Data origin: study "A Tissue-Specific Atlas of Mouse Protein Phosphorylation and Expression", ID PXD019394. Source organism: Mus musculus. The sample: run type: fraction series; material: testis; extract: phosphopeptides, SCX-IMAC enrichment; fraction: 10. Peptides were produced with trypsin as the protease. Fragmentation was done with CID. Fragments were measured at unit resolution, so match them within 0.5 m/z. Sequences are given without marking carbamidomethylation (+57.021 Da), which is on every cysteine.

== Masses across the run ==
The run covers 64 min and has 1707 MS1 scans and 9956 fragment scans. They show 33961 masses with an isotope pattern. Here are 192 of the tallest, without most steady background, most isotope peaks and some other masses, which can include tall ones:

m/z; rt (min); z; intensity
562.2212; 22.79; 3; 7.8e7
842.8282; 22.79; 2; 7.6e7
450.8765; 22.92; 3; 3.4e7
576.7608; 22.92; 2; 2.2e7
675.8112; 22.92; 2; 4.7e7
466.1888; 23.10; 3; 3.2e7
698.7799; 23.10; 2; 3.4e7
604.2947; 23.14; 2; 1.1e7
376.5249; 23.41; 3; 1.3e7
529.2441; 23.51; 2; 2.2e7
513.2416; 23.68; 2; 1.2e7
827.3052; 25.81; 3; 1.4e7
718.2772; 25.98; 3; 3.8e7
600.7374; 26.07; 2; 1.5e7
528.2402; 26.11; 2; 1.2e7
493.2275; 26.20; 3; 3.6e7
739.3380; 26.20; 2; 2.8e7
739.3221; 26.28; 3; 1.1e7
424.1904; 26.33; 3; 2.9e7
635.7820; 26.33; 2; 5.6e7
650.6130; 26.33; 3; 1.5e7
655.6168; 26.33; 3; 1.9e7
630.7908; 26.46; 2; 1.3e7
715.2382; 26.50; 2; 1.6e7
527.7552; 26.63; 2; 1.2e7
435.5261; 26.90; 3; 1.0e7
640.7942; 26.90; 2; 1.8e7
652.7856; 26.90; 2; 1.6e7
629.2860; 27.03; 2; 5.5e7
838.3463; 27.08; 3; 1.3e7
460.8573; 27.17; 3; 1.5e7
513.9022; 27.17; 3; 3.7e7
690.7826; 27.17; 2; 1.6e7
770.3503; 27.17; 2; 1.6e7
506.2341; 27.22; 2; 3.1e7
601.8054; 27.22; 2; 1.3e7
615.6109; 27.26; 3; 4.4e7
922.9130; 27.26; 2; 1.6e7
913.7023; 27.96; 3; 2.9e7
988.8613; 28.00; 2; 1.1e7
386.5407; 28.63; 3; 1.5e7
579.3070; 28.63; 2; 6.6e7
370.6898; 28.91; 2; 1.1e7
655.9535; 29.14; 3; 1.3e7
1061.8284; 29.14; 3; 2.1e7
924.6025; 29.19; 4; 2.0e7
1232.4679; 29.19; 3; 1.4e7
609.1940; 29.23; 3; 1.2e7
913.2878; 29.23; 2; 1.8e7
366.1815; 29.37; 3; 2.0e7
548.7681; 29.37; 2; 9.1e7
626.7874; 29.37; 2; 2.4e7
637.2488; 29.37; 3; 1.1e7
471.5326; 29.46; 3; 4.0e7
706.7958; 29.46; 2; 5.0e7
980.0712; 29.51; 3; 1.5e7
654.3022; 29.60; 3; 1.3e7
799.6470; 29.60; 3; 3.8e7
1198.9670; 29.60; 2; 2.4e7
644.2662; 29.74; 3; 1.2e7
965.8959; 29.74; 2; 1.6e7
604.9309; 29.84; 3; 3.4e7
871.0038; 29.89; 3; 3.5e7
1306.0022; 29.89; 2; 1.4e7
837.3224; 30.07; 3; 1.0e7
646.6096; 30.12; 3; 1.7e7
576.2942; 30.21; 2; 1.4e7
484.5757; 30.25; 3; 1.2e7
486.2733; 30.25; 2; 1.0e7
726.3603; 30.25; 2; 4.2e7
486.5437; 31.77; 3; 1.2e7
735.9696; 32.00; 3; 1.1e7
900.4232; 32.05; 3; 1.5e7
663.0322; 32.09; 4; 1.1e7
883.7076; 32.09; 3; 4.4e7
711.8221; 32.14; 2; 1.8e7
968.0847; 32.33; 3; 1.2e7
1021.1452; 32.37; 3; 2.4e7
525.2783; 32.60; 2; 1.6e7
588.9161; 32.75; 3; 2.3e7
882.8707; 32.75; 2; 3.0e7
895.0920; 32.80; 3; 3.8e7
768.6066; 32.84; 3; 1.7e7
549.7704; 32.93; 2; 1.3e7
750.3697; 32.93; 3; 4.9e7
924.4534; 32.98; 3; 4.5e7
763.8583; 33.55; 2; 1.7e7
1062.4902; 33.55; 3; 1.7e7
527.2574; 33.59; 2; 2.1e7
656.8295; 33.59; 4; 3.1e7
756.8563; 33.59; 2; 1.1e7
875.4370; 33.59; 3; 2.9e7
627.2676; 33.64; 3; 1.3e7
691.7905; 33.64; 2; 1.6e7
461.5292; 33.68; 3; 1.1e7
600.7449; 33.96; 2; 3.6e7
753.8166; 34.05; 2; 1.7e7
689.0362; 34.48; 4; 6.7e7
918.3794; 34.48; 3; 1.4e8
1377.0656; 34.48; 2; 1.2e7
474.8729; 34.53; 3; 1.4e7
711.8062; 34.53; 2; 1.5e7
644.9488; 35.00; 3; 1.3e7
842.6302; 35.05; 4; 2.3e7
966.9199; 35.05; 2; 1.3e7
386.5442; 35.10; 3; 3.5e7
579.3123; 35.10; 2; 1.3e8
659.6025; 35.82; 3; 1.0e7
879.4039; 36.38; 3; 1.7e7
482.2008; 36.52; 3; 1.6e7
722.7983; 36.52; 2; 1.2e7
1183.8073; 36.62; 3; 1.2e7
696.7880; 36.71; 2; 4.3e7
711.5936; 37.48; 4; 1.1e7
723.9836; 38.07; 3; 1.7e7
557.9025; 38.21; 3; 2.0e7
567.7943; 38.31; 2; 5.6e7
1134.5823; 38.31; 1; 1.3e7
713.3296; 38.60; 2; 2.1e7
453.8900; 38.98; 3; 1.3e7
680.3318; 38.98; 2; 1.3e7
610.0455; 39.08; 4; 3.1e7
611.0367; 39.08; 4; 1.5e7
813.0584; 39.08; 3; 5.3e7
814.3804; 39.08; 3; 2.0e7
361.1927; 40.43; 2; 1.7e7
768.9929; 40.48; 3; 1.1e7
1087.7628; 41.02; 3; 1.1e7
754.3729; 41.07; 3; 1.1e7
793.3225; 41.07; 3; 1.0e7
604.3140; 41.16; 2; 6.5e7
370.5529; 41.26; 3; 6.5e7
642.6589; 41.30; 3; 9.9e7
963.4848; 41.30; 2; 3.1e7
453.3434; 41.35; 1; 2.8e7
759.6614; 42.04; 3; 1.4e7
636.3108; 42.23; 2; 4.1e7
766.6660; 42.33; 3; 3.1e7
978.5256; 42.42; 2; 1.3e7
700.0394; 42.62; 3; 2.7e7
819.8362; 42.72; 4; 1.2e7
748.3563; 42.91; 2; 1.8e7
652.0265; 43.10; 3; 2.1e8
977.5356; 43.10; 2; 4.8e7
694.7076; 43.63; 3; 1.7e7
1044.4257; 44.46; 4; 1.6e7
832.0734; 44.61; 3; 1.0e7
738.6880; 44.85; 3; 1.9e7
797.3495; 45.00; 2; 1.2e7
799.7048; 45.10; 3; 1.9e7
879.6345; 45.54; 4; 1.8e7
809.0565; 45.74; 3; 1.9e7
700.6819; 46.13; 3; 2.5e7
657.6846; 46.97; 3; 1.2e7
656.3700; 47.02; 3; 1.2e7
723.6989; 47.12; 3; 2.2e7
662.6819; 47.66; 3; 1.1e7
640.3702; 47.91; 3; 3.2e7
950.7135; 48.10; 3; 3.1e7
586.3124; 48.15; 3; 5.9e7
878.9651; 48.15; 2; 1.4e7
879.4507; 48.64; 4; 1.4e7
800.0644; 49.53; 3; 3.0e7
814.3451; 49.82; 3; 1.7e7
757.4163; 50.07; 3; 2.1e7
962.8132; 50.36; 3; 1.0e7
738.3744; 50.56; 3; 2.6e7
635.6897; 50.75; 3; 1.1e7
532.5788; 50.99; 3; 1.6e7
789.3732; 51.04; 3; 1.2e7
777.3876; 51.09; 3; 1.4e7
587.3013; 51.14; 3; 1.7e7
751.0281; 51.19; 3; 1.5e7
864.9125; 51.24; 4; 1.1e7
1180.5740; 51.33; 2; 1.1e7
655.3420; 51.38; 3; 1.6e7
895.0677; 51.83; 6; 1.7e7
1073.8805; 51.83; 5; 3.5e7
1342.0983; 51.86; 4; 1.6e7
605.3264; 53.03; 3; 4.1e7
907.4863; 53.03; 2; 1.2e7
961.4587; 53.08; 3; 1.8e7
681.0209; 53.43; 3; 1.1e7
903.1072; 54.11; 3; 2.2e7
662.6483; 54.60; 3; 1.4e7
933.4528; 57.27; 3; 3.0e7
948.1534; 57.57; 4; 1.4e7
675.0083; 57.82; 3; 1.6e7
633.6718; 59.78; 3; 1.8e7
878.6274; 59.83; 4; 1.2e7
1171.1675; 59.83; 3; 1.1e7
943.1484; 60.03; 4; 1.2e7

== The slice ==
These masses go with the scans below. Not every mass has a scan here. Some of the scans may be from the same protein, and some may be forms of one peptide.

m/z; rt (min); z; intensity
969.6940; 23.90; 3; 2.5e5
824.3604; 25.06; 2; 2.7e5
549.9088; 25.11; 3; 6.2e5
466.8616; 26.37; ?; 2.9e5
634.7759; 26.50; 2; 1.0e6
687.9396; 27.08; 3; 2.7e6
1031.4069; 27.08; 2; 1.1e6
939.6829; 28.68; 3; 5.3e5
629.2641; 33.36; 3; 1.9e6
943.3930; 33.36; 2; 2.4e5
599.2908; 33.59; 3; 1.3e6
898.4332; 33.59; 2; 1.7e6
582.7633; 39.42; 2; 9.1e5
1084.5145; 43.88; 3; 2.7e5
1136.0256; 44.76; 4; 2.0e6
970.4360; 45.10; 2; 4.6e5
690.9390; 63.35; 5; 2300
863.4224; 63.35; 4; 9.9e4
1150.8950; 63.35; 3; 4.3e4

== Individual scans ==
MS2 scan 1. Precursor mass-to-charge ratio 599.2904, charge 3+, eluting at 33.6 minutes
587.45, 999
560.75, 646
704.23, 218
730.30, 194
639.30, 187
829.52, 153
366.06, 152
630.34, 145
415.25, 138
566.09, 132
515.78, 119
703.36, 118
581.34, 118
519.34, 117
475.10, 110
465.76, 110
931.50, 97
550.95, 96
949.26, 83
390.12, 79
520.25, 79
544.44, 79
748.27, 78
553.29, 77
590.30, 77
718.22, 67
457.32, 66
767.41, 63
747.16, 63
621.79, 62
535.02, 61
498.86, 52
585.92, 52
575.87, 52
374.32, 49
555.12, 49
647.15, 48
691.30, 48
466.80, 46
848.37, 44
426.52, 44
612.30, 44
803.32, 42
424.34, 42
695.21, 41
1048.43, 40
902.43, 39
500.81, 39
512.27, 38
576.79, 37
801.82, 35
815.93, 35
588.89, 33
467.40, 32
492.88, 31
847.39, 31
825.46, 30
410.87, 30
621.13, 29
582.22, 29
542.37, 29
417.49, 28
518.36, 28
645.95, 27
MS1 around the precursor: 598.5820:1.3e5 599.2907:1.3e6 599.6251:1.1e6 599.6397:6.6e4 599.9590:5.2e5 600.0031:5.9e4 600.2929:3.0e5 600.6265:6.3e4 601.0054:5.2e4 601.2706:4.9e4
Potential peptides:
- KASSPS[Phospho]PLTVGTAESQR	60%
- KASS[Phospho]PSPLTVGTAESQR	30%
- KAS[Phospho]SPSPLTVGTAESQR	5%
The fragments leave the site open.
Ions assigned for the first candidate:
587.45, 999 unknown
560.75, 646 unknown
704.23, 218 b14²⁺
730.30, 194 y7-H2O
639.30, 187 b13²⁺
829.52, 153 unknown
366.06, 152 unknown
630.34, 145 b13-H2O²⁺
415.25, 138 y8-H2O²⁺
566.09, 132 unknown
515.78, 119 b10-H2O²⁺
703.36, 118 unknown
581.34, 118 unknown
519.34, 117 y4
475.10, 110 b9²⁺ or y9²⁺
465.76, 110 y9-H2O²⁺
931.50, 97 unknown
550.95, 96 unknown
949.26, 83 b9
390.12, 79 y3
520.25, 79 unknown
544.44, 79 unknown
748.27, 78 y7
553.29, 77 unknown
590.30, 77 unknown
718.22, 67 b7-NH3
457.32, 66 unknown
767.41, 63 unknown
747.16, 63 unknown
621.79, 62 unknown
535.02, 61 unknown
498.86, 52 unknown
585.92, 52 unknown
575.87, 52 unknown
374.32, 49 unknown
555.12, 49 unknown
647.15, 48 unknown
691.30, 48 y6
466.80, 46 unknown
848.37, 44 b8
426.52, 44 unknown
612.30, 44 unknown
803.32, 42 unknown
424.34, 42 unknown
695.21, 41 unknown
1048.43, 40 b10
902.43, 39 unknown
500.81, 39 unknown
512.27, 38 unknown
576.79, 37 unknown
801.82, 35 unknown
815.93, 35 unknown
588.89, 33 unknown
467.40, 32 unknown
492.88, 31 unknown
847.39, 31 y8
825.46, 30 unknown
410.87, 30 unknown
621.13, 29 unknown
582.22, 29 unknown
542.37, 29 unknown
417.49, 28 unknown
518.36, 28 unknown
645.95, 27 unknown

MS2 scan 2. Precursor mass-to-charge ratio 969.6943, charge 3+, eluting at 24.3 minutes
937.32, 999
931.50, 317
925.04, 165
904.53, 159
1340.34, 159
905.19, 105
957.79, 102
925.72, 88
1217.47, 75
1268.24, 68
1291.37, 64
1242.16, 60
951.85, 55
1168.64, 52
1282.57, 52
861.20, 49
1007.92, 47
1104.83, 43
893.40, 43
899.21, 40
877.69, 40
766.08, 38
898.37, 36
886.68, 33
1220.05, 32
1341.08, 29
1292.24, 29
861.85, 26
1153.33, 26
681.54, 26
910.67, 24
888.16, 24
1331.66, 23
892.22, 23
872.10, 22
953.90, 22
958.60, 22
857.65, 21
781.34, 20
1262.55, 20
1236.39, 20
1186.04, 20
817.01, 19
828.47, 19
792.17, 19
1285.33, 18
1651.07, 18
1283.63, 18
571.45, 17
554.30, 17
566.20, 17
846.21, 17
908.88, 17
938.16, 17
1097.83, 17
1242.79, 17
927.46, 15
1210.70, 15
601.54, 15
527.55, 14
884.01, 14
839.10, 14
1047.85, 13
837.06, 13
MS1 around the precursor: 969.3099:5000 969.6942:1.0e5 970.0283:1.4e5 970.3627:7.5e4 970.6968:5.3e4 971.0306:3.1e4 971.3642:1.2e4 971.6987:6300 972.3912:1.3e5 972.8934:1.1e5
Potential peptides:
- VEGSTGANCQEES[Phospho]EES[Phospho]GEES[Phospho]PAKKK	70%
Ions assigned:
937.32, 999 prec-H3PO4³⁺
931.50, 317 unknown
925.04, 165 unknown
904.53, 159 unknown
1340.34, 159 y23²⁺
905.19, 105 unknown
957.79, 102 unknown
925.72, 88 unknown
1217.47, 75 unknown
1268.24, 68 unknown
1291.37, 64 unknown
1242.16, 60 unknown
951.85, 55 unknown
1168.64, 52 unknown
1282.57, 52 unknown
861.20, 49 unknown
1007.92, 47 unknown
1104.83, 43 unknown
893.40, 43 unknown
899.21, 40 unknown
877.69, 40 unknown
766.08, 38 unknown
898.37, 36 y8-H3PO4
886.68, 33 unknown
1220.05, 32 unknown
1341.08, 29 unknown
1292.24, 29 unknown
861.85, 26 unknown
1153.33, 26 y18²⁺
681.54, 26 unknown
910.67, 24 unknown
888.16, 24 unknown
1331.66, 23 unknown
892.22, 23 unknown
872.10, 22 unknown
953.90, 22 unknown
958.60, 22 unknown
857.65, 21 unknown
781.34, 20 unknown
1262.55, 20 unknown
1236.39, 20 unknown
1186.04, 20 unknown
817.01, 19 unknown
828.47, 19 unknown
792.17, 19 unknown
1285.33, 18 unknown
1651.07, 18 unknown
1283.63, 18 unknown
571.45, 17 unknown
554.30, 17 unknown
566.20, 17 unknown
846.21, 17 unknown
908.88, 17 unknown
938.16, 17 unknown
1097.83, 17 unknown
1242.79, 17 unknown
927.46, 15 unknown
1210.70, 15 unknown
601.54, 15 unknown
527.55, 14 unknown
884.01, 14 unknown
839.10, 14 unknown
1047.85, 13 unknown
837.06, 13 unknown

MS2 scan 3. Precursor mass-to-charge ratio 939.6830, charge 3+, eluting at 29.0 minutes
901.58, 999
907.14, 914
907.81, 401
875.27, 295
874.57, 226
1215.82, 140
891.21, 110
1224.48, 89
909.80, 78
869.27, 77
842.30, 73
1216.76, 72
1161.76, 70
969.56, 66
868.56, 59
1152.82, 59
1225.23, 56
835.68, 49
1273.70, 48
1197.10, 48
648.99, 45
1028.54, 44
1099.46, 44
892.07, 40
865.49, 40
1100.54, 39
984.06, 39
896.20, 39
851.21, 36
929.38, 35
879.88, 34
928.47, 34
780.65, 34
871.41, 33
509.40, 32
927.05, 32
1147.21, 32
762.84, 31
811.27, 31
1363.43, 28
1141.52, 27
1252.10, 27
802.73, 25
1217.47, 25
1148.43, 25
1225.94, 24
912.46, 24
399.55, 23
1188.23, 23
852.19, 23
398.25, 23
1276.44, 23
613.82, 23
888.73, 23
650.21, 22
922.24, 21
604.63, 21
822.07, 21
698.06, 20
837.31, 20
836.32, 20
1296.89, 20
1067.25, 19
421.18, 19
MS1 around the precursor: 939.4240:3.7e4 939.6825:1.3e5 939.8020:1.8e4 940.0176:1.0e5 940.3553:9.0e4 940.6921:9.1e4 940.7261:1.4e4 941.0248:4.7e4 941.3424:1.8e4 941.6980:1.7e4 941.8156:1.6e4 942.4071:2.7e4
Potential peptides:
- CEES[Phospho]GLERGEEQEHSEPEEGS[Phospho]PR	55%
- CEESGLERGEEQEHS[Phospho]EPEEGS[Phospho]PR	35%
The fragments leave the site open.
Ions assigned for the first candidate:
901.58, 999 unknown
907.14, 914 prec-H3PO4³⁺
907.81, 401 unknown
875.27, 295 unknown
874.57, 226 unknown
1215.82, 140 y21-H3PO4²⁺
891.21, 110 unknown
1224.48, 89 b21-H3PO4²⁺
909.80, 78 unknown
869.27, 77 unknown
842.30, 73 unknown
1216.76, 72 unknown
1161.76, 70 unknown
969.56, 66 y9-H3PO4
868.56, 59 unknown
1152.82, 59 unknown
1225.23, 56 unknown
835.68, 49 unknown
1273.70, 48 unknown
1197.10, 48 unknown
648.99, 45 unknown
1028.54, 44 unknown
1099.46, 44 unknown
892.07, 40 unknown
865.49, 40 unknown
1100.54, 39 unknown
984.06, 39 unknown
896.20, 39 unknown
851.21, 36 unknown
929.38, 35 unknown
879.88, 34 unknown
928.47, 34 unknown
780.65, 34 unknown
871.41, 33 unknown
509.40, 32 unknown
927.05, 32 unknown
1147.21, 32 unknown
762.84, 31 unknown
811.27, 31 unknown
1363.43, 28 unknown
1141.52, 27 unknown
1252.10, 27 unknown
802.73, 25 unknown
1217.47, 25 unknown
1148.43, 25 unknown
1225.94, 24 unknown
912.46, 24 unknown
399.55, 23 unknown
1188.23, 23 unknown
852.19, 23 unknown
398.25, 23 y4-H3PO4
1276.44, 23 unknown
613.82, 23 unknown
888.73, 23 unknown
650.21, 22 unknown
922.24, 21 unknown
604.63, 21 unknown
822.07, 21 unknown
698.06, 20 unknown
837.31, 20 unknown
836.32, 20 unknown
1296.89, 20 unknown
1067.25, 19 unknown
421.18, 19 unknown

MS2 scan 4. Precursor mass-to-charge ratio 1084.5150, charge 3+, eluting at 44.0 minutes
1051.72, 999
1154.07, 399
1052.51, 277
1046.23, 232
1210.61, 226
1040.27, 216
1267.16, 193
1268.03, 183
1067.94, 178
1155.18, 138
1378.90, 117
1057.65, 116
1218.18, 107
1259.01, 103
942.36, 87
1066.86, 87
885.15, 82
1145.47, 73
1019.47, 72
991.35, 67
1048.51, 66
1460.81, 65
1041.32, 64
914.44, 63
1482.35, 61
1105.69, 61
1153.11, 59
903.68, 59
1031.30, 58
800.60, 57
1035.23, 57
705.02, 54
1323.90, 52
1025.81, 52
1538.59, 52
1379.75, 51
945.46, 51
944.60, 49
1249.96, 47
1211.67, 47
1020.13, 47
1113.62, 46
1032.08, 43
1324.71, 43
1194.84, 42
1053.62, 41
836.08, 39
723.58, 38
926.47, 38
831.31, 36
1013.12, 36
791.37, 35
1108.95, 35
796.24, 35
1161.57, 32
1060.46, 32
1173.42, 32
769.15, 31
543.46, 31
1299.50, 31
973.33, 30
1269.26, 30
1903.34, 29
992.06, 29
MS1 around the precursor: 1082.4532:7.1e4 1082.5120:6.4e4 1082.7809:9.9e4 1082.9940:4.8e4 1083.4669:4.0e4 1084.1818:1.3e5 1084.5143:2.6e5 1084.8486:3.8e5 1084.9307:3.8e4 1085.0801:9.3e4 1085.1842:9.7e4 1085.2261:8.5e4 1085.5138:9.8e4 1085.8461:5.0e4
Potential peptides:
- SASACQILINNPVNACELS[Phospho]PKGKEEAVDR at M+1	98%
Ions assigned:
1051.72, 999 prec-H3PO4³⁺
1154.07, 399 y20²⁺ or b22-H3PO4²⁺
1052.51, 277 unknown
1046.23, 232 unknown
1210.61, 226 y21²⁺
1040.27, 216 y18²⁺
1267.16, 193 y22²⁺ or b23²⁺
1268.03, 183 unknown
1067.94, 178 unknown
1155.18, 138 unknown
1378.90, 117 y24-H2O²⁺
1057.65, 116 unknown
1218.18, 107 b23-H3PO4²⁺ or y22-H3PO4²⁺
1259.01, 103 b23-NH3²⁺ or y22-NH3²⁺
942.36, 87 y16²⁺ or y17-H3PO4²⁺
1066.86, 87 unknown
885.15, 82 y15²⁺
1145.47, 73 unknown
1019.47, 72 unknown
991.35, 67 unknown
1048.51, 66 unknown
1460.81, 65 unknown
1041.32, 64 unknown
914.44, 63 unknown
1482.35, 61 unknown
1105.69, 61 unknown
1153.11, 59 unknown
903.68, 59 unknown
1031.30, 58 unknown
800.60, 57 y14-H3PO4²⁺
1035.23, 57 unknown
705.02, 54 y12²⁺
1323.90, 52 y23²⁺
1025.81, 52 unknown
1538.59, 52 unknown
1379.75, 51 unknown
945.46, 51 unknown
944.60, 49 b9
1249.96, 47 unknown
1211.67, 47 unknown
1020.13, 47 unknown
1113.62, 46 unknown
1032.08, 43 unknown
1324.71, 43 unknown
1194.84, 42 unknown
1053.62, 41 unknown
836.08, 39 y15-H3PO4²⁺
723.58, 38 unknown
926.47, 38 b9-H2O
831.31, 36 b8
1013.12, 36 b19-H3PO4²⁺
791.37, 35 unknown
1108.95, 35 unknown
796.24, 35 unknown
1161.57, 32 y21-H3PO4²⁺
1060.46, 32 unknown
1173.42, 32 unknown
769.15, 31 unknown
543.46, 31 unknown
1299.50, 31 unknown
973.33, 30 unknown
1269.26, 30 unknown
1903.34, 29 unknown
992.06, 29 unknown

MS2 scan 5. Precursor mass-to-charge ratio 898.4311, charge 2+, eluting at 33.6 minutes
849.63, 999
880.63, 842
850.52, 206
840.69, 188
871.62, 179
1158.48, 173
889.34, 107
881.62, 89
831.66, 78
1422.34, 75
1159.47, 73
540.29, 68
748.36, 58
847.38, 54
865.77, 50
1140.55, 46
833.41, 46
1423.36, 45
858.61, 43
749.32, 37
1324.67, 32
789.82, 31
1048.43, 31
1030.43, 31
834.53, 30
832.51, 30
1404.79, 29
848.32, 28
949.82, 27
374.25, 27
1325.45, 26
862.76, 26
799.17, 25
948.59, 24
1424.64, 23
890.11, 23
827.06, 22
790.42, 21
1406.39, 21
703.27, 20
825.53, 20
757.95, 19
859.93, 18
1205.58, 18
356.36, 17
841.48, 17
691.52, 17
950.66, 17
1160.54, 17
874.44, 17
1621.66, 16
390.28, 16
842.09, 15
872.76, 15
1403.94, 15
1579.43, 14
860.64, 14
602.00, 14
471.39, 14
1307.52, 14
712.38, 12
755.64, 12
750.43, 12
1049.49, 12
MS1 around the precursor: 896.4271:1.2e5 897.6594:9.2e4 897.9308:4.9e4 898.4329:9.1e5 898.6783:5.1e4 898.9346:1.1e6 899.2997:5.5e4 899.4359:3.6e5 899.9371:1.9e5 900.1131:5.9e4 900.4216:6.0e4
Potential peptides:
- KASSPS[Phospho]PLTVGTAESQR	98%
Ions assigned:
849.63, 999 prec-H3PO4²⁺
880.63, 842 unknown
850.52, 206 unknown
840.69, 188 unknown
871.62, 179 unknown
1158.48, 173 y11
889.34, 107 prec-H2O²⁺
881.62, 89 unknown
831.66, 78 unknown
1422.34, 75 unknown
1159.47, 73 y11 13C
540.29, 68 b6-H3PO4
748.36, 58 y7
847.38, 54 y8
865.77, 50 unknown
1140.55, 46 y11-H2O
833.41, 46 unknown
1423.36, 45 unknown
858.61, 43 unknown
749.32, 37 unknown
1324.67, 32 y13-H3PO4
789.82, 31 y15-H2O²⁺
1048.43, 31 b10
1030.43, 31 b10-H2O
834.53, 30 unknown
832.51, 30 unknown
1404.79, 29 y13-H2O
848.32, 28 unknown
949.82, 27 unknown
374.25, 27 b4
1325.45, 26 unknown
862.76, 26 unknown
799.17, 25 unknown
948.59, 24 y9
1424.64, 23 unknown
890.11, 23 unknown
827.06, 22 unknown
790.42, 21 unknown
1406.39, 21 unknown
703.27, 20 unknown
825.53, 20 unknown
757.95, 19 unknown
859.93, 18 unknown
1205.58, 18 unknown
356.36, 17 unknown
841.48, 17 unknown
691.52, 17 unknown
950.66, 17 unknown
1160.54, 17 unknown
874.44, 17 unknown
1621.66, 16 b16
390.28, 16 unknown
842.09, 15 unknown
872.76, 15 unknown
1403.94, 15 unknown
1579.43, 14 unknown
860.64, 14 unknown
602.00, 14 unknown
471.39, 14 unknown
1307.52, 14 unknown
712.38, 12 unknown
755.64, 12 unknown
750.43, 12 b8-H3PO4
1049.49, 12 b10 13C

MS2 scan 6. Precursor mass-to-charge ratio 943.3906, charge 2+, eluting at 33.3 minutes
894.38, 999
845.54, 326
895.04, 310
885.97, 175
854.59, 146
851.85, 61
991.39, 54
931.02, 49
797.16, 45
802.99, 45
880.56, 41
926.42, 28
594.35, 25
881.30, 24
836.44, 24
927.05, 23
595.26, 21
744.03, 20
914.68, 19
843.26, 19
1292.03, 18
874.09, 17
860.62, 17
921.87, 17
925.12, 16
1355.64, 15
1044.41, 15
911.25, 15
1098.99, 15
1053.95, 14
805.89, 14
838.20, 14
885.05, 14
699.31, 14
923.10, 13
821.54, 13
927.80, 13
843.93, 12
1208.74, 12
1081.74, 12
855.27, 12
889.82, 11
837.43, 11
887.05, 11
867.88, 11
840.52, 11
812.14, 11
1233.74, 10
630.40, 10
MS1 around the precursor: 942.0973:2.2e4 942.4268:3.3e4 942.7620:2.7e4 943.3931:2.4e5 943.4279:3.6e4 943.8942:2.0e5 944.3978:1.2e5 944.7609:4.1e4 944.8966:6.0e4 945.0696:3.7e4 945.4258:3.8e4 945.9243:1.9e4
Potential peptides:
- IYRS[Phospho]QS[Phospho]PHYFQSGR	85%
Ions assigned:
894.38, 999 unknown
845.54, 326 unknown
895.04, 310 unknown
885.97, 175 unknown
854.59, 146 unknown
851.85, 61 unknown
991.39, 54 y8
931.02, 49 unknown
797.16, 45 b6-H3PO4
802.99, 45 unknown
880.56, 41 unknown
926.42, 28 unknown
594.35, 25 y5
881.30, 24 unknown
836.44, 24 unknown
927.05, 23 unknown
595.26, 21 unknown
744.03, 20 unknown
914.68, 19 unknown
843.26, 19 unknown
1292.03, 18 unknown
874.09, 17 unknown
860.62, 17 unknown
921.87, 17 unknown
925.12, 16 unknown
1355.64, 15 unknown
1044.41, 15 unknown
911.25, 15 unknown
1098.99, 15 unknown
1053.95, 14 unknown
805.89, 14 unknown
838.20, 14 unknown
885.05, 14 unknown
699.31, 14 unknown
923.10, 13 unknown
821.54, 13 unknown
927.80, 13 unknown
843.93, 12 unknown
1208.74, 12 unknown
1081.74, 12 unknown
855.27, 12 unknown
889.82, 11 unknown
837.43, 11 unknown
887.05, 11 unknown
867.88, 11 unknown
840.52, 11 unknown
812.14, 11 unknown
1233.74, 10 unknown
630.40, 10 unknown

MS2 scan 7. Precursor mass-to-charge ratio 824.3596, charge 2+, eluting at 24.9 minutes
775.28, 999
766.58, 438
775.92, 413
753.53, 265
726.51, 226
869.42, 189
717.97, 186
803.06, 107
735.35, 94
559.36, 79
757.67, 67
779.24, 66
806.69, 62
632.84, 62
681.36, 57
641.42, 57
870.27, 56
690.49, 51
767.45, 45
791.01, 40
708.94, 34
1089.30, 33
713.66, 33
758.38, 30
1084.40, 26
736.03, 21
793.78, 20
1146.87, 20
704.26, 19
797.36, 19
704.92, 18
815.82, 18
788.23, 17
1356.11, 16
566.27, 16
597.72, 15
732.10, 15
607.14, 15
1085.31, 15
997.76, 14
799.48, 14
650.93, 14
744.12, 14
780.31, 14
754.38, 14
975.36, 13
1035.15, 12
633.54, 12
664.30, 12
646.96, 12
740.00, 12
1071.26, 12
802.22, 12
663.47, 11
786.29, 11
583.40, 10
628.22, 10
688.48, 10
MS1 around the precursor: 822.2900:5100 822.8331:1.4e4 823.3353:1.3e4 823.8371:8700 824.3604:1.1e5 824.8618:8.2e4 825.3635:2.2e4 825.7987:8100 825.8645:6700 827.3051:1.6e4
Potential peptides:
- S[Phospho]TS[Phospho]KSKPNVPAESR	25%
- S[Phospho]TSKS[Phospho]KPNVPAESR	25%
- ST[Phospho]S[Phospho]KSKPNVPAESR	25%
- ST[Phospho]SKS[Phospho]KPNVPAESR	15%
The fragments leave the site open.
Ions assigned for the first candidate:
775.28, 999 prec-H3PO4²⁺
766.58, 438 unknown
775.92, 413 unknown
753.53, 265 unknown
726.51, 226 unknown
869.42, 189 y8
717.97, 186 unknown
803.06, 107 unknown
735.35, 94 unknown
559.36, 79 y5
757.67, 67 unknown
779.24, 66 b6
806.69, 62 unknown
632.84, 62 unknown
681.36, 57 b6-H3PO4
641.42, 57 unknown
870.27, 56 y8 13C
690.49, 51 y12²⁺
767.45, 45 unknown
791.01, 40 unknown
708.94, 34 unknown
1089.30, 33 b9
713.66, 33 unknown
758.38, 30 unknown
1084.40, 26 y10
736.03, 21 unknown
793.78, 20 unknown
1146.87, 20 unknown
704.26, 19 unknown
797.36, 19 unknown
704.92, 18 unknown
815.82, 18 unknown
788.23, 17 unknown
1356.11, 16 unknown
566.27, 16 unknown
597.72, 15 unknown
732.10, 15 unknown
607.14, 15 unknown
1085.31, 15 y10 13C
997.76, 14 unknown
799.48, 14 unknown
650.93, 14 unknown
744.12, 14 unknown
780.31, 14 b6 13C
754.38, 14 unknown
975.36, 13 unknown
1035.15, 12 unknown
633.54, 12 unknown
664.30, 12 unknown
646.96, 12 unknown
740.00, 12 unknown
1071.26, 12 unknown
802.22, 12 unknown
663.47, 11 unknown
786.29, 11 unknown
583.40, 10 unknown
628.22, 10 unknown
688.48, 10 unknown

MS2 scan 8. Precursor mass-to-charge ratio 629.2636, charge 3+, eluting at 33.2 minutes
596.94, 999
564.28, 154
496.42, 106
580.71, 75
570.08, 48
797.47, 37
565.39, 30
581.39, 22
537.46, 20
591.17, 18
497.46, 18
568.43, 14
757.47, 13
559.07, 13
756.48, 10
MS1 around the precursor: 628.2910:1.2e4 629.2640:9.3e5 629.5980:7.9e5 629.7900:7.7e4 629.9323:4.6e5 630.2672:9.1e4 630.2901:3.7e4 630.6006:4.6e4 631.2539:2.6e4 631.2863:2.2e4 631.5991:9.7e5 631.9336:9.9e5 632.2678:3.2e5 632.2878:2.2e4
Potential peptides:
- IYRS[Phospho]QS[Phospho]PHYFQSGR	70%
- IY[Phospho]RSQS[Phospho]PHYFQSGR	10%
The fragments leave the site open.
Ions assigned for the first candidate:
596.94, 999 prec-H3PO4³⁺
564.28, 154 unknown
496.42, 106 y8²⁺
580.71, 75 unknown
570.08, 48 unknown
797.47, 37 b6-H3PO4
565.39, 30 unknown
581.39, 22 unknown
537.46, 20 unknown
591.17, 18 unknown
497.46, 18 unknown
568.43, 14 unknown
757.47, 13 unknown
559.07, 13 unknown
756.48, 10 unknown

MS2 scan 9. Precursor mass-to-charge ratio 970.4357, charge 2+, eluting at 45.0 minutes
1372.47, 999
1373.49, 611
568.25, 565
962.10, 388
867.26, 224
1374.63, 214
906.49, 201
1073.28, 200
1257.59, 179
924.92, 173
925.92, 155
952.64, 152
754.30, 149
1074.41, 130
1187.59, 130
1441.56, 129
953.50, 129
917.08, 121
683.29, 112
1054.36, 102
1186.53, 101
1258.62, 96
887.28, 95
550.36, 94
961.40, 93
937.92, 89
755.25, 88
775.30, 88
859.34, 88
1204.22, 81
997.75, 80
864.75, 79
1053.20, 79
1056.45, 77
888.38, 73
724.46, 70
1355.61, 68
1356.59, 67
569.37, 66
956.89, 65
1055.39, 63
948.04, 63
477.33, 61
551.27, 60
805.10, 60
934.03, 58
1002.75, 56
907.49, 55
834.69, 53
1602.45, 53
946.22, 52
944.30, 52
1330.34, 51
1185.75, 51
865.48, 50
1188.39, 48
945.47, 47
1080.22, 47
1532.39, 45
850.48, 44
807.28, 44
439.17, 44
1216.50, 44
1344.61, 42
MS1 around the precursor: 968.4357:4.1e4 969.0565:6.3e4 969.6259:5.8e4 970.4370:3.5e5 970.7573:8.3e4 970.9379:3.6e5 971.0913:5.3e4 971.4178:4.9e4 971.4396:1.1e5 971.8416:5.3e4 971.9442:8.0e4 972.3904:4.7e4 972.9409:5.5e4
Potential peptides:
- PNLRENYGELADCCTK	99%
Ions assigned:
1372.47, 999 b12
1373.49, 611 b12 13C
568.25, 565 y4
962.10, 388 unknown
867.26, 224 y7
1374.63, 214 unknown
906.49, 201 unknown
1073.28, 200 b9
1257.59, 179 b11
924.92, 173 unknown
925.92, 155 unknown
952.64, 152 unknown
754.30, 149 y6
1074.41, 130 b9 13C
1187.59, 130 unknown
1441.56, 129 y12-H2O
953.50, 129 unknown
917.08, 121 unknown
683.29, 112 y5
1054.36, 102 unknown
1186.53, 101 b10
1258.62, 96 b11 13C
887.28, 95 b7
550.36, 94 unknown
961.40, 93 prec-H2O²⁺
937.92, 89 unknown
755.25, 88 y6 13C
775.30, 88 unknown
859.34, 88 a7
1204.22, 81 unknown
997.75, 80 unknown
864.75, 79 y14²⁺
1053.20, 79 y9
1056.45, 77 b9-NH3
888.38, 73 unknown
724.46, 70 b6
1355.61, 68 b12-NH3
1356.59, 67 b12-NH3 13C
569.37, 66 y4 13C
956.89, 65 unknown
1055.39, 63 unknown
948.04, 63 unknown
477.33, 61 unknown
551.27, 60 unknown
805.10, 60 unknown
934.03, 58 unknown
1002.75, 56 unknown
907.49, 55 unknown
834.69, 53 unknown
1602.45, 53 unknown
946.22, 52 unknown
944.30, 52 b8
1330.34, 51 y11
1185.75, 51 unknown
865.48, 50 unknown
1188.39, 48 unknown
945.47, 47 unknown
1080.22, 47 unknown
1532.39, 45 unknown
850.48, 44 unknown
807.28, 44 unknown
439.17, 44 unknown
1216.50, 44 y10
1344.61, 42 a12

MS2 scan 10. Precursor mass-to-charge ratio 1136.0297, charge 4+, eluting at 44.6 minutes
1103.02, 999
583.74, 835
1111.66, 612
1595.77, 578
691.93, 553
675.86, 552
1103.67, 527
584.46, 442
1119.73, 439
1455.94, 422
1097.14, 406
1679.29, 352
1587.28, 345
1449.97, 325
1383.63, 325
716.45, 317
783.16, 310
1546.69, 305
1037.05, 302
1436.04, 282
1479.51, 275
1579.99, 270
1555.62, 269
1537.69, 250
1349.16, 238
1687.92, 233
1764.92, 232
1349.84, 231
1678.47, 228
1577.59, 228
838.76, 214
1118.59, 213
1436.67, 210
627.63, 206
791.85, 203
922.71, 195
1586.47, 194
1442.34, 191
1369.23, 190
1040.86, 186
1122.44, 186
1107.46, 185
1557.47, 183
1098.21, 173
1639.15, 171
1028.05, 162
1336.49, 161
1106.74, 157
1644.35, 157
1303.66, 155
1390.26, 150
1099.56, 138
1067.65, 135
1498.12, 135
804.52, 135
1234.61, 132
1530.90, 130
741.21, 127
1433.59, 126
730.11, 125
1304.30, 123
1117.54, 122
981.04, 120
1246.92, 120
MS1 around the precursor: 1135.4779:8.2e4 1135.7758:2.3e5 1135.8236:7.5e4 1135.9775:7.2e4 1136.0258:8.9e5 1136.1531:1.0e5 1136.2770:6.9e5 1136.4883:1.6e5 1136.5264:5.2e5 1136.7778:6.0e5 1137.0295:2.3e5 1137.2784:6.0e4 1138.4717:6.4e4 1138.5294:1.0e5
Potential peptides:
- RFEHGS[Phospho]PSYIQVTSPMSQQVQTQS[Phospho]PTQPSPGPGQTLQNVR at M+1	30%
- RFEHGSPSY[Phospho]IQVTSPMSQQVQTQS[Phospho]PTQPSPGPGQTLQNVR at M+1	25%
- RFEHGSPS[Phospho]YIQVTSPMSQQVQTQS[Phospho]PTQPSPGPGQTLQNVR at M+1	10%
- RFEHGS[Phospho]PSYIQVTS[Phospho]PMSQQVQTQSPTQPSPGPGQTLQNVR at M+1	5%
The fragments leave the site open.
Ions assigned for the first candidate:
1103.02, 999 unknown
583.74, 835 y11²⁺
1111.66, 612 prec-H3PO4⁴⁺
1595.77, 578 b27²⁺
691.93, 553 b11²⁺
675.86, 552 y13²⁺
1103.67, 527 unknown
584.46, 442 unknown
1119.73, 439 unknown
1455.94, 422 unknown
1097.14, 406 unknown
1679.29, 352 unknown
1587.28, 345 unknown
1449.97, 325 unknown
1383.63, 325 b24-H3PO4²⁺ or b12-H3PO4
716.45, 317 unknown
783.16, 310 unknown
1546.69, 305 b27-H3PO4²⁺
1037.05, 302 y19²⁺
1436.04, 282 y26²⁺
1479.51, 275 y27²⁺
1579.99, 270 y29²⁺ or y15
1555.62, 269 unknown
1537.69, 250 unknown
1349.16, 238 b23²⁺
1687.92, 233 b29²⁺
1764.92, 232 b31²⁺
1349.84, 231 unknown
1678.47, 228 unknown
1577.59, 228 unknown
838.76, 214 unknown
1118.59, 213 unknown
1436.67, 210 unknown
627.63, 206 y12²⁺ or b10²⁺
791.85, 203 b13²⁺
922.71, 195 unknown
1586.47, 194 unknown
1442.34, 191 unknown
1369.23, 190 unknown
1040.86, 186 unknown
1122.44, 186 unknown
1107.46, 185 unknown
1557.47, 183 unknown
1098.21, 173 unknown
1639.15, 171 unknown
1028.05, 162 unknown
1336.49, 161 unknown
1106.74, 157 unknown
1644.35, 157 unknown
1303.66, 155 unknown
1390.26, 150 unknown
1099.56, 138 unknown
1067.65, 135 unknown
1498.12, 135 unknown
804.52, 135 unknown
1234.61, 132 b21²⁺
1530.90, 130 unknown
741.21, 127 unknown
1433.59, 126 unknown
730.11, 125 unknown
1304.30, 123 unknown
1117.54, 122 unknown
981.04, 120 unknown
1246.92, 120 unknown

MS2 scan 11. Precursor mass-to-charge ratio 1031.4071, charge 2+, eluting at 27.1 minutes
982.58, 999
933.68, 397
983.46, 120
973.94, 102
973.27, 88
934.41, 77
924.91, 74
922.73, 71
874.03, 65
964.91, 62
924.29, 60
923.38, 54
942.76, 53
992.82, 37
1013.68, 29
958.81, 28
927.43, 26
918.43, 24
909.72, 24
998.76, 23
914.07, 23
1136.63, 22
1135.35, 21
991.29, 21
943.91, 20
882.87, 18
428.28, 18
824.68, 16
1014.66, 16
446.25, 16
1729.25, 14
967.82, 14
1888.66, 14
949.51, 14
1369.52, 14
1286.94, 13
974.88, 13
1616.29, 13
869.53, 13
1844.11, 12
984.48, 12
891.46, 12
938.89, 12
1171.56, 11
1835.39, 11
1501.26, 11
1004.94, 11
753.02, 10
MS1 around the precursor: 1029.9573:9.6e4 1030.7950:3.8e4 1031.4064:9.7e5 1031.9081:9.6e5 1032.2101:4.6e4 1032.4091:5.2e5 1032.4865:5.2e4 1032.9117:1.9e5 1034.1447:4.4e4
Potential peptides:
- KAVES[Phospho]T[Phospho]DEDHQTDLDAK	99%
Ions assigned:
982.58, 999 prec-H3PO4²⁺
933.68, 397 unknown
983.46, 120 unknown
973.94, 102 unknown
973.27, 88 unknown
934.41, 77 unknown
924.91, 74 unknown
922.73, 71 unknown
874.03, 65 unknown
964.91, 62 unknown
924.29, 60 unknown
923.38, 54 unknown
942.76, 53 unknown
992.82, 37 unknown
1013.68, 29 unknown
958.81, 28 unknown
927.43, 26 y8
918.43, 24 y16-H3PO4²⁺
909.72, 24 unknown
998.76, 23 unknown
914.07, 23 unknown
1136.63, 22 unknown
1135.35, 21 b9
991.29, 21 unknown
943.91, 20 unknown
882.87, 18 unknown
428.28, 18 unknown
824.68, 16 unknown
1014.66, 16 unknown
446.25, 16 y4
1729.25, 14 unknown
967.82, 14 unknown
1888.66, 14 unknown
949.51, 14 unknown
1369.52, 14 y12-H3PO4
1286.94, 13 unknown
974.88, 13 unknown
1616.29, 13 unknown
869.53, 13 unknown
1844.11, 12 unknown
984.48, 12 unknown
891.46, 12 unknown
938.89, 12 unknown
1171.56, 11 unknown
1835.39, 11 unknown
1501.26, 11 unknown
1004.94, 11 unknown
753.02, 10 unknown

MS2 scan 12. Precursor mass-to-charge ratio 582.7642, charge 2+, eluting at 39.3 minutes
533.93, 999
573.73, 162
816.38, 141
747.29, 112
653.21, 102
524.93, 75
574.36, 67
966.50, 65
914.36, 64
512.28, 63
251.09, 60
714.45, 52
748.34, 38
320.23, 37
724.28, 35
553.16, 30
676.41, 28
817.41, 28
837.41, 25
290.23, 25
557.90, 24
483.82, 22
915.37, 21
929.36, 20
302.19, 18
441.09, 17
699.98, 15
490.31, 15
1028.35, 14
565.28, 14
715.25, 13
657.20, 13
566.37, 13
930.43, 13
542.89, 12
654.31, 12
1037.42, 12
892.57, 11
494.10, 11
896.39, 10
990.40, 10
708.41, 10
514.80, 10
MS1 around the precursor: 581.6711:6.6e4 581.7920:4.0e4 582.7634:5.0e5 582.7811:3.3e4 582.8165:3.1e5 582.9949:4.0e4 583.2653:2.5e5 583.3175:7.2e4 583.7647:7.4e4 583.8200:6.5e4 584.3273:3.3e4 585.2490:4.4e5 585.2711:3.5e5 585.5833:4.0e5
Potential peptides:
- HLS[Phospho]GSLWER	90%
- HLSGS[Phospho]LWER	10%
The fragments leave the site open.
Ions assigned for the first candidate:
533.93, 999 prec-H3PO4²⁺
573.73, 162 prec-H2O²⁺
816.38, 141 y7-H3PO4
747.29, 112 y6
653.21, 102 unknown
524.93, 75 unknown
574.36, 67 unknown
966.50, 65 unknown
914.36, 64 y7
512.28, 63 unknown
251.09, 60 b2
714.45, 52 unknown
748.34, 38 y6 13C
320.23, 37 b3-H3PO4
724.28, 35 unknown
553.16, 30 unknown
676.41, 28 unknown
817.41, 28 y7-H3PO4 13C
837.41, 25 unknown
290.23, 25 unknown
557.90, 24 unknown
483.82, 22 unknown
915.37, 21 y7 13C
929.36, 20 y8-H3PO4
302.19, 18 unknown
441.09, 17 unknown
699.98, 15 unknown
490.31, 15 unknown
1028.35, 14 unknown
565.28, 14 unknown
715.25, 13 unknown
657.20, 13 unknown
566.37, 13 unknown
930.43, 13 y8-H3PO4 13C
542.89, 12 unknown
654.31, 12 unknown
1037.42, 12 unknown
892.57, 11 unknown
494.10, 11 unknown
896.39, 10 unknown
990.40, 10 unknown
708.41, 10 unknown
514.80, 10 unknown

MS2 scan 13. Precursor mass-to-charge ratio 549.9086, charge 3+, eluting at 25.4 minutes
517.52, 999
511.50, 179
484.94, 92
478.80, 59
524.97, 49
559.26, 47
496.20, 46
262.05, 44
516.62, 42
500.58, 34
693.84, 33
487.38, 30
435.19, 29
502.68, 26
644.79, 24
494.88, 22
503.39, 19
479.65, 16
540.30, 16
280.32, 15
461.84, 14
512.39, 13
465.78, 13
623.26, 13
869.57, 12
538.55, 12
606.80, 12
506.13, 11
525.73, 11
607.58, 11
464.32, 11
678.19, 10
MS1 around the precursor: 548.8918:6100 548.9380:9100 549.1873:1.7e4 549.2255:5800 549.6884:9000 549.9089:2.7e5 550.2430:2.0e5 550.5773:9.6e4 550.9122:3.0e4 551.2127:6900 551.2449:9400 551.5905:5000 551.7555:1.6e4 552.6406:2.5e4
Potential peptides:
- S[Phospho]TS[Phospho]KSKPNVPAESR	45%
- S[Phospho]T[Phospho]SKSKPNVPAESR	15%
- ST[Phospho]S[Phospho]KSKPNVPAESR	15%
- S[Phospho]TSKS[Phospho]KPNVPAESR	5%
The fragments leave the site open.
Ions assigned for the first candidate:
517.52, 999 prec-H3PO4³⁺
511.50, 179 unknown
484.94, 92 unknown
478.80, 59 unknown
524.97, 49 unknown
559.26, 47 y5
496.20, 46 b9-H3PO4²⁺
262.05, 44 y2
516.62, 42 unknown
500.58, 34 unknown
693.84, 33 b12²⁺
487.38, 30 unknown
435.19, 29 y8²⁺
502.68, 26 unknown
644.79, 24 b12-H3PO4²⁺
494.88, 22 unknown
503.39, 19 unknown
479.65, 16 unknown
540.30, 16 unknown
280.32, 15 unknown
461.84, 14 unknown
512.39, 13 unknown
465.78, 13 unknown
623.26, 13 unknown
869.57, 12 unknown
538.55, 12 unknown
606.80, 12 unknown
506.13, 11 unknown
525.73, 11 unknown
607.58, 11 unknown
464.32, 11 unknown
678.19, 10 unknown

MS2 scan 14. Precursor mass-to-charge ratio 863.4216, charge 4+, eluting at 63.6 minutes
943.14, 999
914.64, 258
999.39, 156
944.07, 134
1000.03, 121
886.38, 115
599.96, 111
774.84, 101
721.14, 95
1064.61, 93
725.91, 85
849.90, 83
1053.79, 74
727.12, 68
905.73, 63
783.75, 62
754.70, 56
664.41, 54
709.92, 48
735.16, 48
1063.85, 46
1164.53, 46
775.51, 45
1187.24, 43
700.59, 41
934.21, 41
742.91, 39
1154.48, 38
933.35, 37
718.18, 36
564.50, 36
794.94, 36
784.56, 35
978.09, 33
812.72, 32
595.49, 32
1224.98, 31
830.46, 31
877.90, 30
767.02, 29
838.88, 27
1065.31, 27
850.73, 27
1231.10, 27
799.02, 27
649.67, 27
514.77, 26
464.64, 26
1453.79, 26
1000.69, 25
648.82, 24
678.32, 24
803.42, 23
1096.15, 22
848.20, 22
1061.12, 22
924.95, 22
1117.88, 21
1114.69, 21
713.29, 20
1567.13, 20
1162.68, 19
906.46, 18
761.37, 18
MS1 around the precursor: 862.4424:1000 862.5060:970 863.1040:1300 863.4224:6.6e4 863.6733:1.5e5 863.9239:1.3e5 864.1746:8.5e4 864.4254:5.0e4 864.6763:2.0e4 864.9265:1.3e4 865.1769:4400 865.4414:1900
Potential peptides:
- AEKTS[Phospho]PTPSVFVELGEEELEAVTARPEAVER	60%
- AEKTSPT[Phospho]PSVFVELGEEELEAVTARPEAVER	25%
- AEKTSPTPS[Phospho]VFVELGEEELEAVTARPEAVER	5%
- AEKT[Phospho]SPTPSVFVELGEEELEAVTARPEAVER	5%
The fragments leave the site open.
Ions assigned for the first candidate:
943.14, 999 y17²⁺
914.64, 258 y16²⁺
999.39, 156 y18²⁺
944.07, 134 unknown
1000.03, 121 unknown
886.38, 115 y24³⁺
599.96, 111 y11²⁺
774.84, 101 b14-H2O²⁺
721.14, 95 y13²⁺
1064.61, 93 unknown
725.91, 85 unknown
849.90, 83 y15²⁺
1053.79, 74 unknown
727.12, 68 unknown
905.73, 63 unknown
783.75, 62 unknown
754.70, 56 unknown
664.41, 54 y12²⁺
709.92, 48 unknown
735.16, 48 b14-H3PO4²⁺
1063.85, 46 unknown
1164.53, 46 unknown
775.51, 45 unknown
1187.24, 43 y21²⁺
700.59, 41 unknown
934.21, 41 unknown
742.91, 39 unknown
1154.48, 38 unknown
933.35, 37 unknown
718.18, 36 unknown
564.50, 36 unknown
794.94, 36 unknown
784.56, 35 unknown
978.09, 33 unknown
812.72, 32 unknown
595.49, 32 unknown
1224.98, 31 unknown
830.46, 31 unknown
877.90, 30 unknown
767.02, 29 unknown
838.88, 27 unknown
1065.31, 27 unknown
850.73, 27 unknown
1231.10, 27 unknown
799.02, 27 unknown
649.67, 27 unknown
514.77, 26 unknown
464.64, 26 unknown
1453.79, 26 b13
1000.69, 25 unknown
648.82, 24 unknown
678.32, 24 b13-H3PO4²⁺
803.42, 23 unknown
1096.15, 22 unknown
848.20, 22 unknown
1061.12, 22 unknown
924.95, 22 unknown
1117.88, 21 unknown
1114.69, 21 unknown
713.29, 20 unknown
1567.13, 20 unknown
1162.68, 19 unknown
906.46, 18 unknown
761.37, 18 unknown

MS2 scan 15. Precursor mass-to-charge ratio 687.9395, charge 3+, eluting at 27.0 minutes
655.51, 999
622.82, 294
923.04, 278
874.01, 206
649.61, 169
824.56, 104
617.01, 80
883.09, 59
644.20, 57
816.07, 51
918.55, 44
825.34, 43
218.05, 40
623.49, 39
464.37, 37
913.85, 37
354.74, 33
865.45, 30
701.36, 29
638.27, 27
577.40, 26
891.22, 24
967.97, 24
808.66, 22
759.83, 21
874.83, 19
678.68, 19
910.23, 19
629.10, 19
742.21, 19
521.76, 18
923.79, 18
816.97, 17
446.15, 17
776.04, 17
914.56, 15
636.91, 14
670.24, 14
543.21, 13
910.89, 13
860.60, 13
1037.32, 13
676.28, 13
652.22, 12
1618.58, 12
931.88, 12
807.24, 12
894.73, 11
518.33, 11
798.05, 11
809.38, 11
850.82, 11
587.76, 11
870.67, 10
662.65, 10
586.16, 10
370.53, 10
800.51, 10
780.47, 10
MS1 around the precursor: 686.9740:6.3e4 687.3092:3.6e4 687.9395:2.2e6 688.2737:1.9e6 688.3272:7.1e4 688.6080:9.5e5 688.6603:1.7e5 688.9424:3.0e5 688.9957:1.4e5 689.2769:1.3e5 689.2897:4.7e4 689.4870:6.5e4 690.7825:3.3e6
Potential peptides:
- KAVES[Phospho]T[Phospho]DEDHQTDLDAK	99%
Ions assigned:
655.51, 999 prec-H3PO4³⁺
622.82, 294 unknown
923.04, 278 b15²⁺ or y15-H2O²⁺
874.01, 206 b15-H3PO4²⁺ or y14-NH3²⁺
649.61, 169 unknown
824.56, 104 unknown
617.01, 80 unknown
883.09, 59 y15-H3PO4²⁺
644.20, 57 unknown
816.07, 51 unknown
918.55, 44 y16-H3PO4²⁺
825.34, 43 unknown
218.05, 40 y2
623.49, 39 unknown
464.37, 37 y8²⁺
913.85, 37 b15-H2O²⁺
354.74, 33 unknown
865.45, 30 b14²⁺
701.36, 29 unknown
638.27, 27 unknown
577.40, 26 unknown
891.22, 24 b7
967.97, 24 unknown
808.66, 22 unknown
759.83, 21 b13-H3PO4²⁺
874.83, 19 unknown
678.68, 19 unknown
910.23, 19 unknown
629.10, 19 unknown
742.21, 19 unknown
521.76, 18 unknown
923.79, 18 unknown
816.97, 17 unknown
446.15, 17 unknown
776.04, 17 unknown
914.56, 15 unknown
636.91, 14 unknown
670.24, 14 unknown
543.21, 13 unknown
910.89, 13 unknown
860.60, 13 unknown
1037.32, 13 b9-H3PO4
676.28, 13 unknown
652.22, 12 unknown
1618.58, 12 unknown
931.88, 12 unknown
807.24, 12 unknown
894.73, 11 unknown
518.33, 11 unknown
798.05, 11 unknown
809.38, 11 unknown
850.82, 11 unknown
587.76, 11 unknown
870.67, 10 unknown
662.65, 10 unknown
586.16, 10 unknown
370.53, 10 unknown
800.51, 10 unknown
780.47, 10 unknown

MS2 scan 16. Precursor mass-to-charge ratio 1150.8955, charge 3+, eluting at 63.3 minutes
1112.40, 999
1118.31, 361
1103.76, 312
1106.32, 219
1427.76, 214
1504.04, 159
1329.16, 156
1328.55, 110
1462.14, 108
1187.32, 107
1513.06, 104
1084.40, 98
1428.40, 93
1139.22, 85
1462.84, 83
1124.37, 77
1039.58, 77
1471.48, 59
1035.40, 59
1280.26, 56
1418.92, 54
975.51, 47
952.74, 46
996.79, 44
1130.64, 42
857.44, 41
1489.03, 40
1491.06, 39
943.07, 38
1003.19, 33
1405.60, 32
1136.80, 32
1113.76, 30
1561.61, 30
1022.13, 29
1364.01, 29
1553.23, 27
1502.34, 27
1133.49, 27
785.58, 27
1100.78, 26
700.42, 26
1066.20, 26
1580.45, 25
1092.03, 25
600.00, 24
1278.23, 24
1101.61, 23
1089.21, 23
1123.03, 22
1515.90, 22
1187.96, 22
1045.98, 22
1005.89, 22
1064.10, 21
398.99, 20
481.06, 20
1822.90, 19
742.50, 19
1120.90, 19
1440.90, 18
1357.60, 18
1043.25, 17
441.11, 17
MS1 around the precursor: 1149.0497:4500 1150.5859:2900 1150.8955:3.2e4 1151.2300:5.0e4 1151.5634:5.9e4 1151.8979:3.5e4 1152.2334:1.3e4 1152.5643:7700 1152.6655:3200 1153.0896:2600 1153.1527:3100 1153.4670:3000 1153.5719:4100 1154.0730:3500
Potential peptides:
- AEKTS[Phospho]PTPSVFVELGEEELEAVTARPEAVER	85%
- AEKT[Phospho]SPTPSVFVELGEEELEAVTARPEAVER	5%
- AEKTSPT[Phospho]PSVFVELGEEELEAVTARPEAVER	5%
The fragments leave the site open.
Ions assigned for the first candidate:
1112.40, 999 unknown
1118.31, 361 prec-H3PO4³⁺
1103.76, 312 unknown
1106.32, 219 unknown
1427.76, 214 y26²⁺
1504.04, 159 unknown
1329.16, 156 y24²⁺
1328.55, 110 unknown
1462.14, 108 y27-H3PO4²⁺
1187.32, 107 y21²⁺
1513.06, 104 y28-H3PO4²⁺
1084.40, 98 y29³⁺
1428.40, 93 unknown
1139.22, 85 unknown
1462.84, 83 unknown
1124.37, 77 unknown
1039.58, 77 unknown
1471.48, 59 unknown
1035.40, 59 unknown
1280.26, 56 y23²⁺
1418.92, 54 unknown
975.51, 47 unknown
952.74, 46 unknown
996.79, 44 unknown
1130.64, 42 unknown
857.44, 41 unknown
1489.03, 40 unknown
1491.06, 39 unknown
943.07, 38 y17²⁺
1003.19, 33 unknown
1405.60, 32 unknown
1136.80, 32 unknown
1113.76, 30 unknown
1561.61, 30 y28²⁺
1022.13, 29 unknown
1364.01, 29 unknown
1553.23, 27 unknown
1502.34, 27 y27-H2O²⁺
1133.49, 27 unknown
785.58, 27 y14²⁺
1100.78, 26 unknown
700.42, 26 y6
1066.20, 26 unknown
1580.45, 25 unknown
1092.03, 25 unknown
600.00, 24 y11²⁺
1278.23, 24 unknown
1101.61, 23 unknown
1089.21, 23 unknown
1123.03, 22 unknown
1515.90, 22 b28-H2O²⁺
1187.96, 22 unknown
1045.98, 22 unknown
1005.89, 22 b18²⁺
1064.10, 21 y19²⁺
398.99, 20 unknown
481.06, 20 unknown
1822.90, 19 unknown
742.50, 19 unknown
1120.90, 19 unknown
1440.90, 18 unknown
1357.60, 18 unknown
1043.25, 17 unknown
441.11, 17 unknown

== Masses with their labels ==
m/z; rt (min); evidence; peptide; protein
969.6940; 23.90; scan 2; VEGSTGANCQEES[Phospho]EES[Phospho]GEES[Phospho]PAKKK (uncertain); Hirip3, if the peptide is right
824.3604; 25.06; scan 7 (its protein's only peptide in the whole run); S[Phospho]TS[Phospho]KSKPNVPAESR (site uncertain); Srsf4 (rests on one peptide)
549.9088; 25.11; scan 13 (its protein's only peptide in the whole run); S[Phospho]TS[Phospho]KSKPNVPAESR (only a guess); Srsf4, if the peptide is right (rests on one peptide)
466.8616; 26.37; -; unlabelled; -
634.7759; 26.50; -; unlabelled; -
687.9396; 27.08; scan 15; KAVES[Phospho]T[Phospho]DEDHQTDLDAK; Hirip3
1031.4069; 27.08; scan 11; KAVES[Phospho]T[Phospho]DEDHQTDLDAK; Hirip3
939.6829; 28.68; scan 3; CEES[Phospho]GLERGEEQEHSEPEEGS[Phospho]PR (site uncertain); Gpatch8
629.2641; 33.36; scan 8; IYRS[Phospho]QS[Phospho]PHYFQSGR (uncertain); Gpatch8, if the peptide is right
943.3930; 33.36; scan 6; IYRS[Phospho]QS[Phospho]PHYFQSGR; Gpatch8
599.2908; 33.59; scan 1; KASSPS[Phospho]PLTVGTAESQR (site uncertain); Dcp1a
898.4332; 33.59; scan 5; KASSPS[Phospho]PLTVGTAESQR; Dcp1a
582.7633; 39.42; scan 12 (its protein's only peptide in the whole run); HLS[Phospho]GSLWER (site uncertain); Slc35a5 (rests on one peptide)
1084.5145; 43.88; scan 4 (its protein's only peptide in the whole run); SASACQILINNPVNACELS[Phospho]PKGKEEAVDR at M+1; Ccp110 (rests on one peptide)
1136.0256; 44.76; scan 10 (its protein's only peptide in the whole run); RFEHGS[Phospho]PSYIQVTSPMSQQVQTQS[Phospho]PTQPSPGPGQTLQNVR at M+1 (only a guess); Ep400, if the peptide is right (rests on one peptide)
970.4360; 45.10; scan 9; PNLRENYGELADCCTK; Alb
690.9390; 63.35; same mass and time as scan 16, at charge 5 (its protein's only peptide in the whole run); AEKTS[Phospho]PTPSVFVELGEEELEAVTARPEAVER (site uncertain); Bcl2l13 (rests on one peptide)
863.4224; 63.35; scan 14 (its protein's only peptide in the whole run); AEKTS[Phospho]PTPSVFVELGEEELEAVTARPEAVER (site uncertain); Bcl2l13 (rests on one peptide)
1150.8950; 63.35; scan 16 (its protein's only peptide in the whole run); AEKTS[Phospho]PTPSVFVELGEEELEAVTARPEAVER (site uncertain); Bcl2l13 (rests on one peptide)

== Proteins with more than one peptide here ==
- Scans 3 and 6: 2 peptides of G patch domain-containing protein 8 (Gpatch8, A2A6A1). These scans cover residues 1034-1047 and 1165-1187 of its 1505 residues. Scan 8 may belong here too.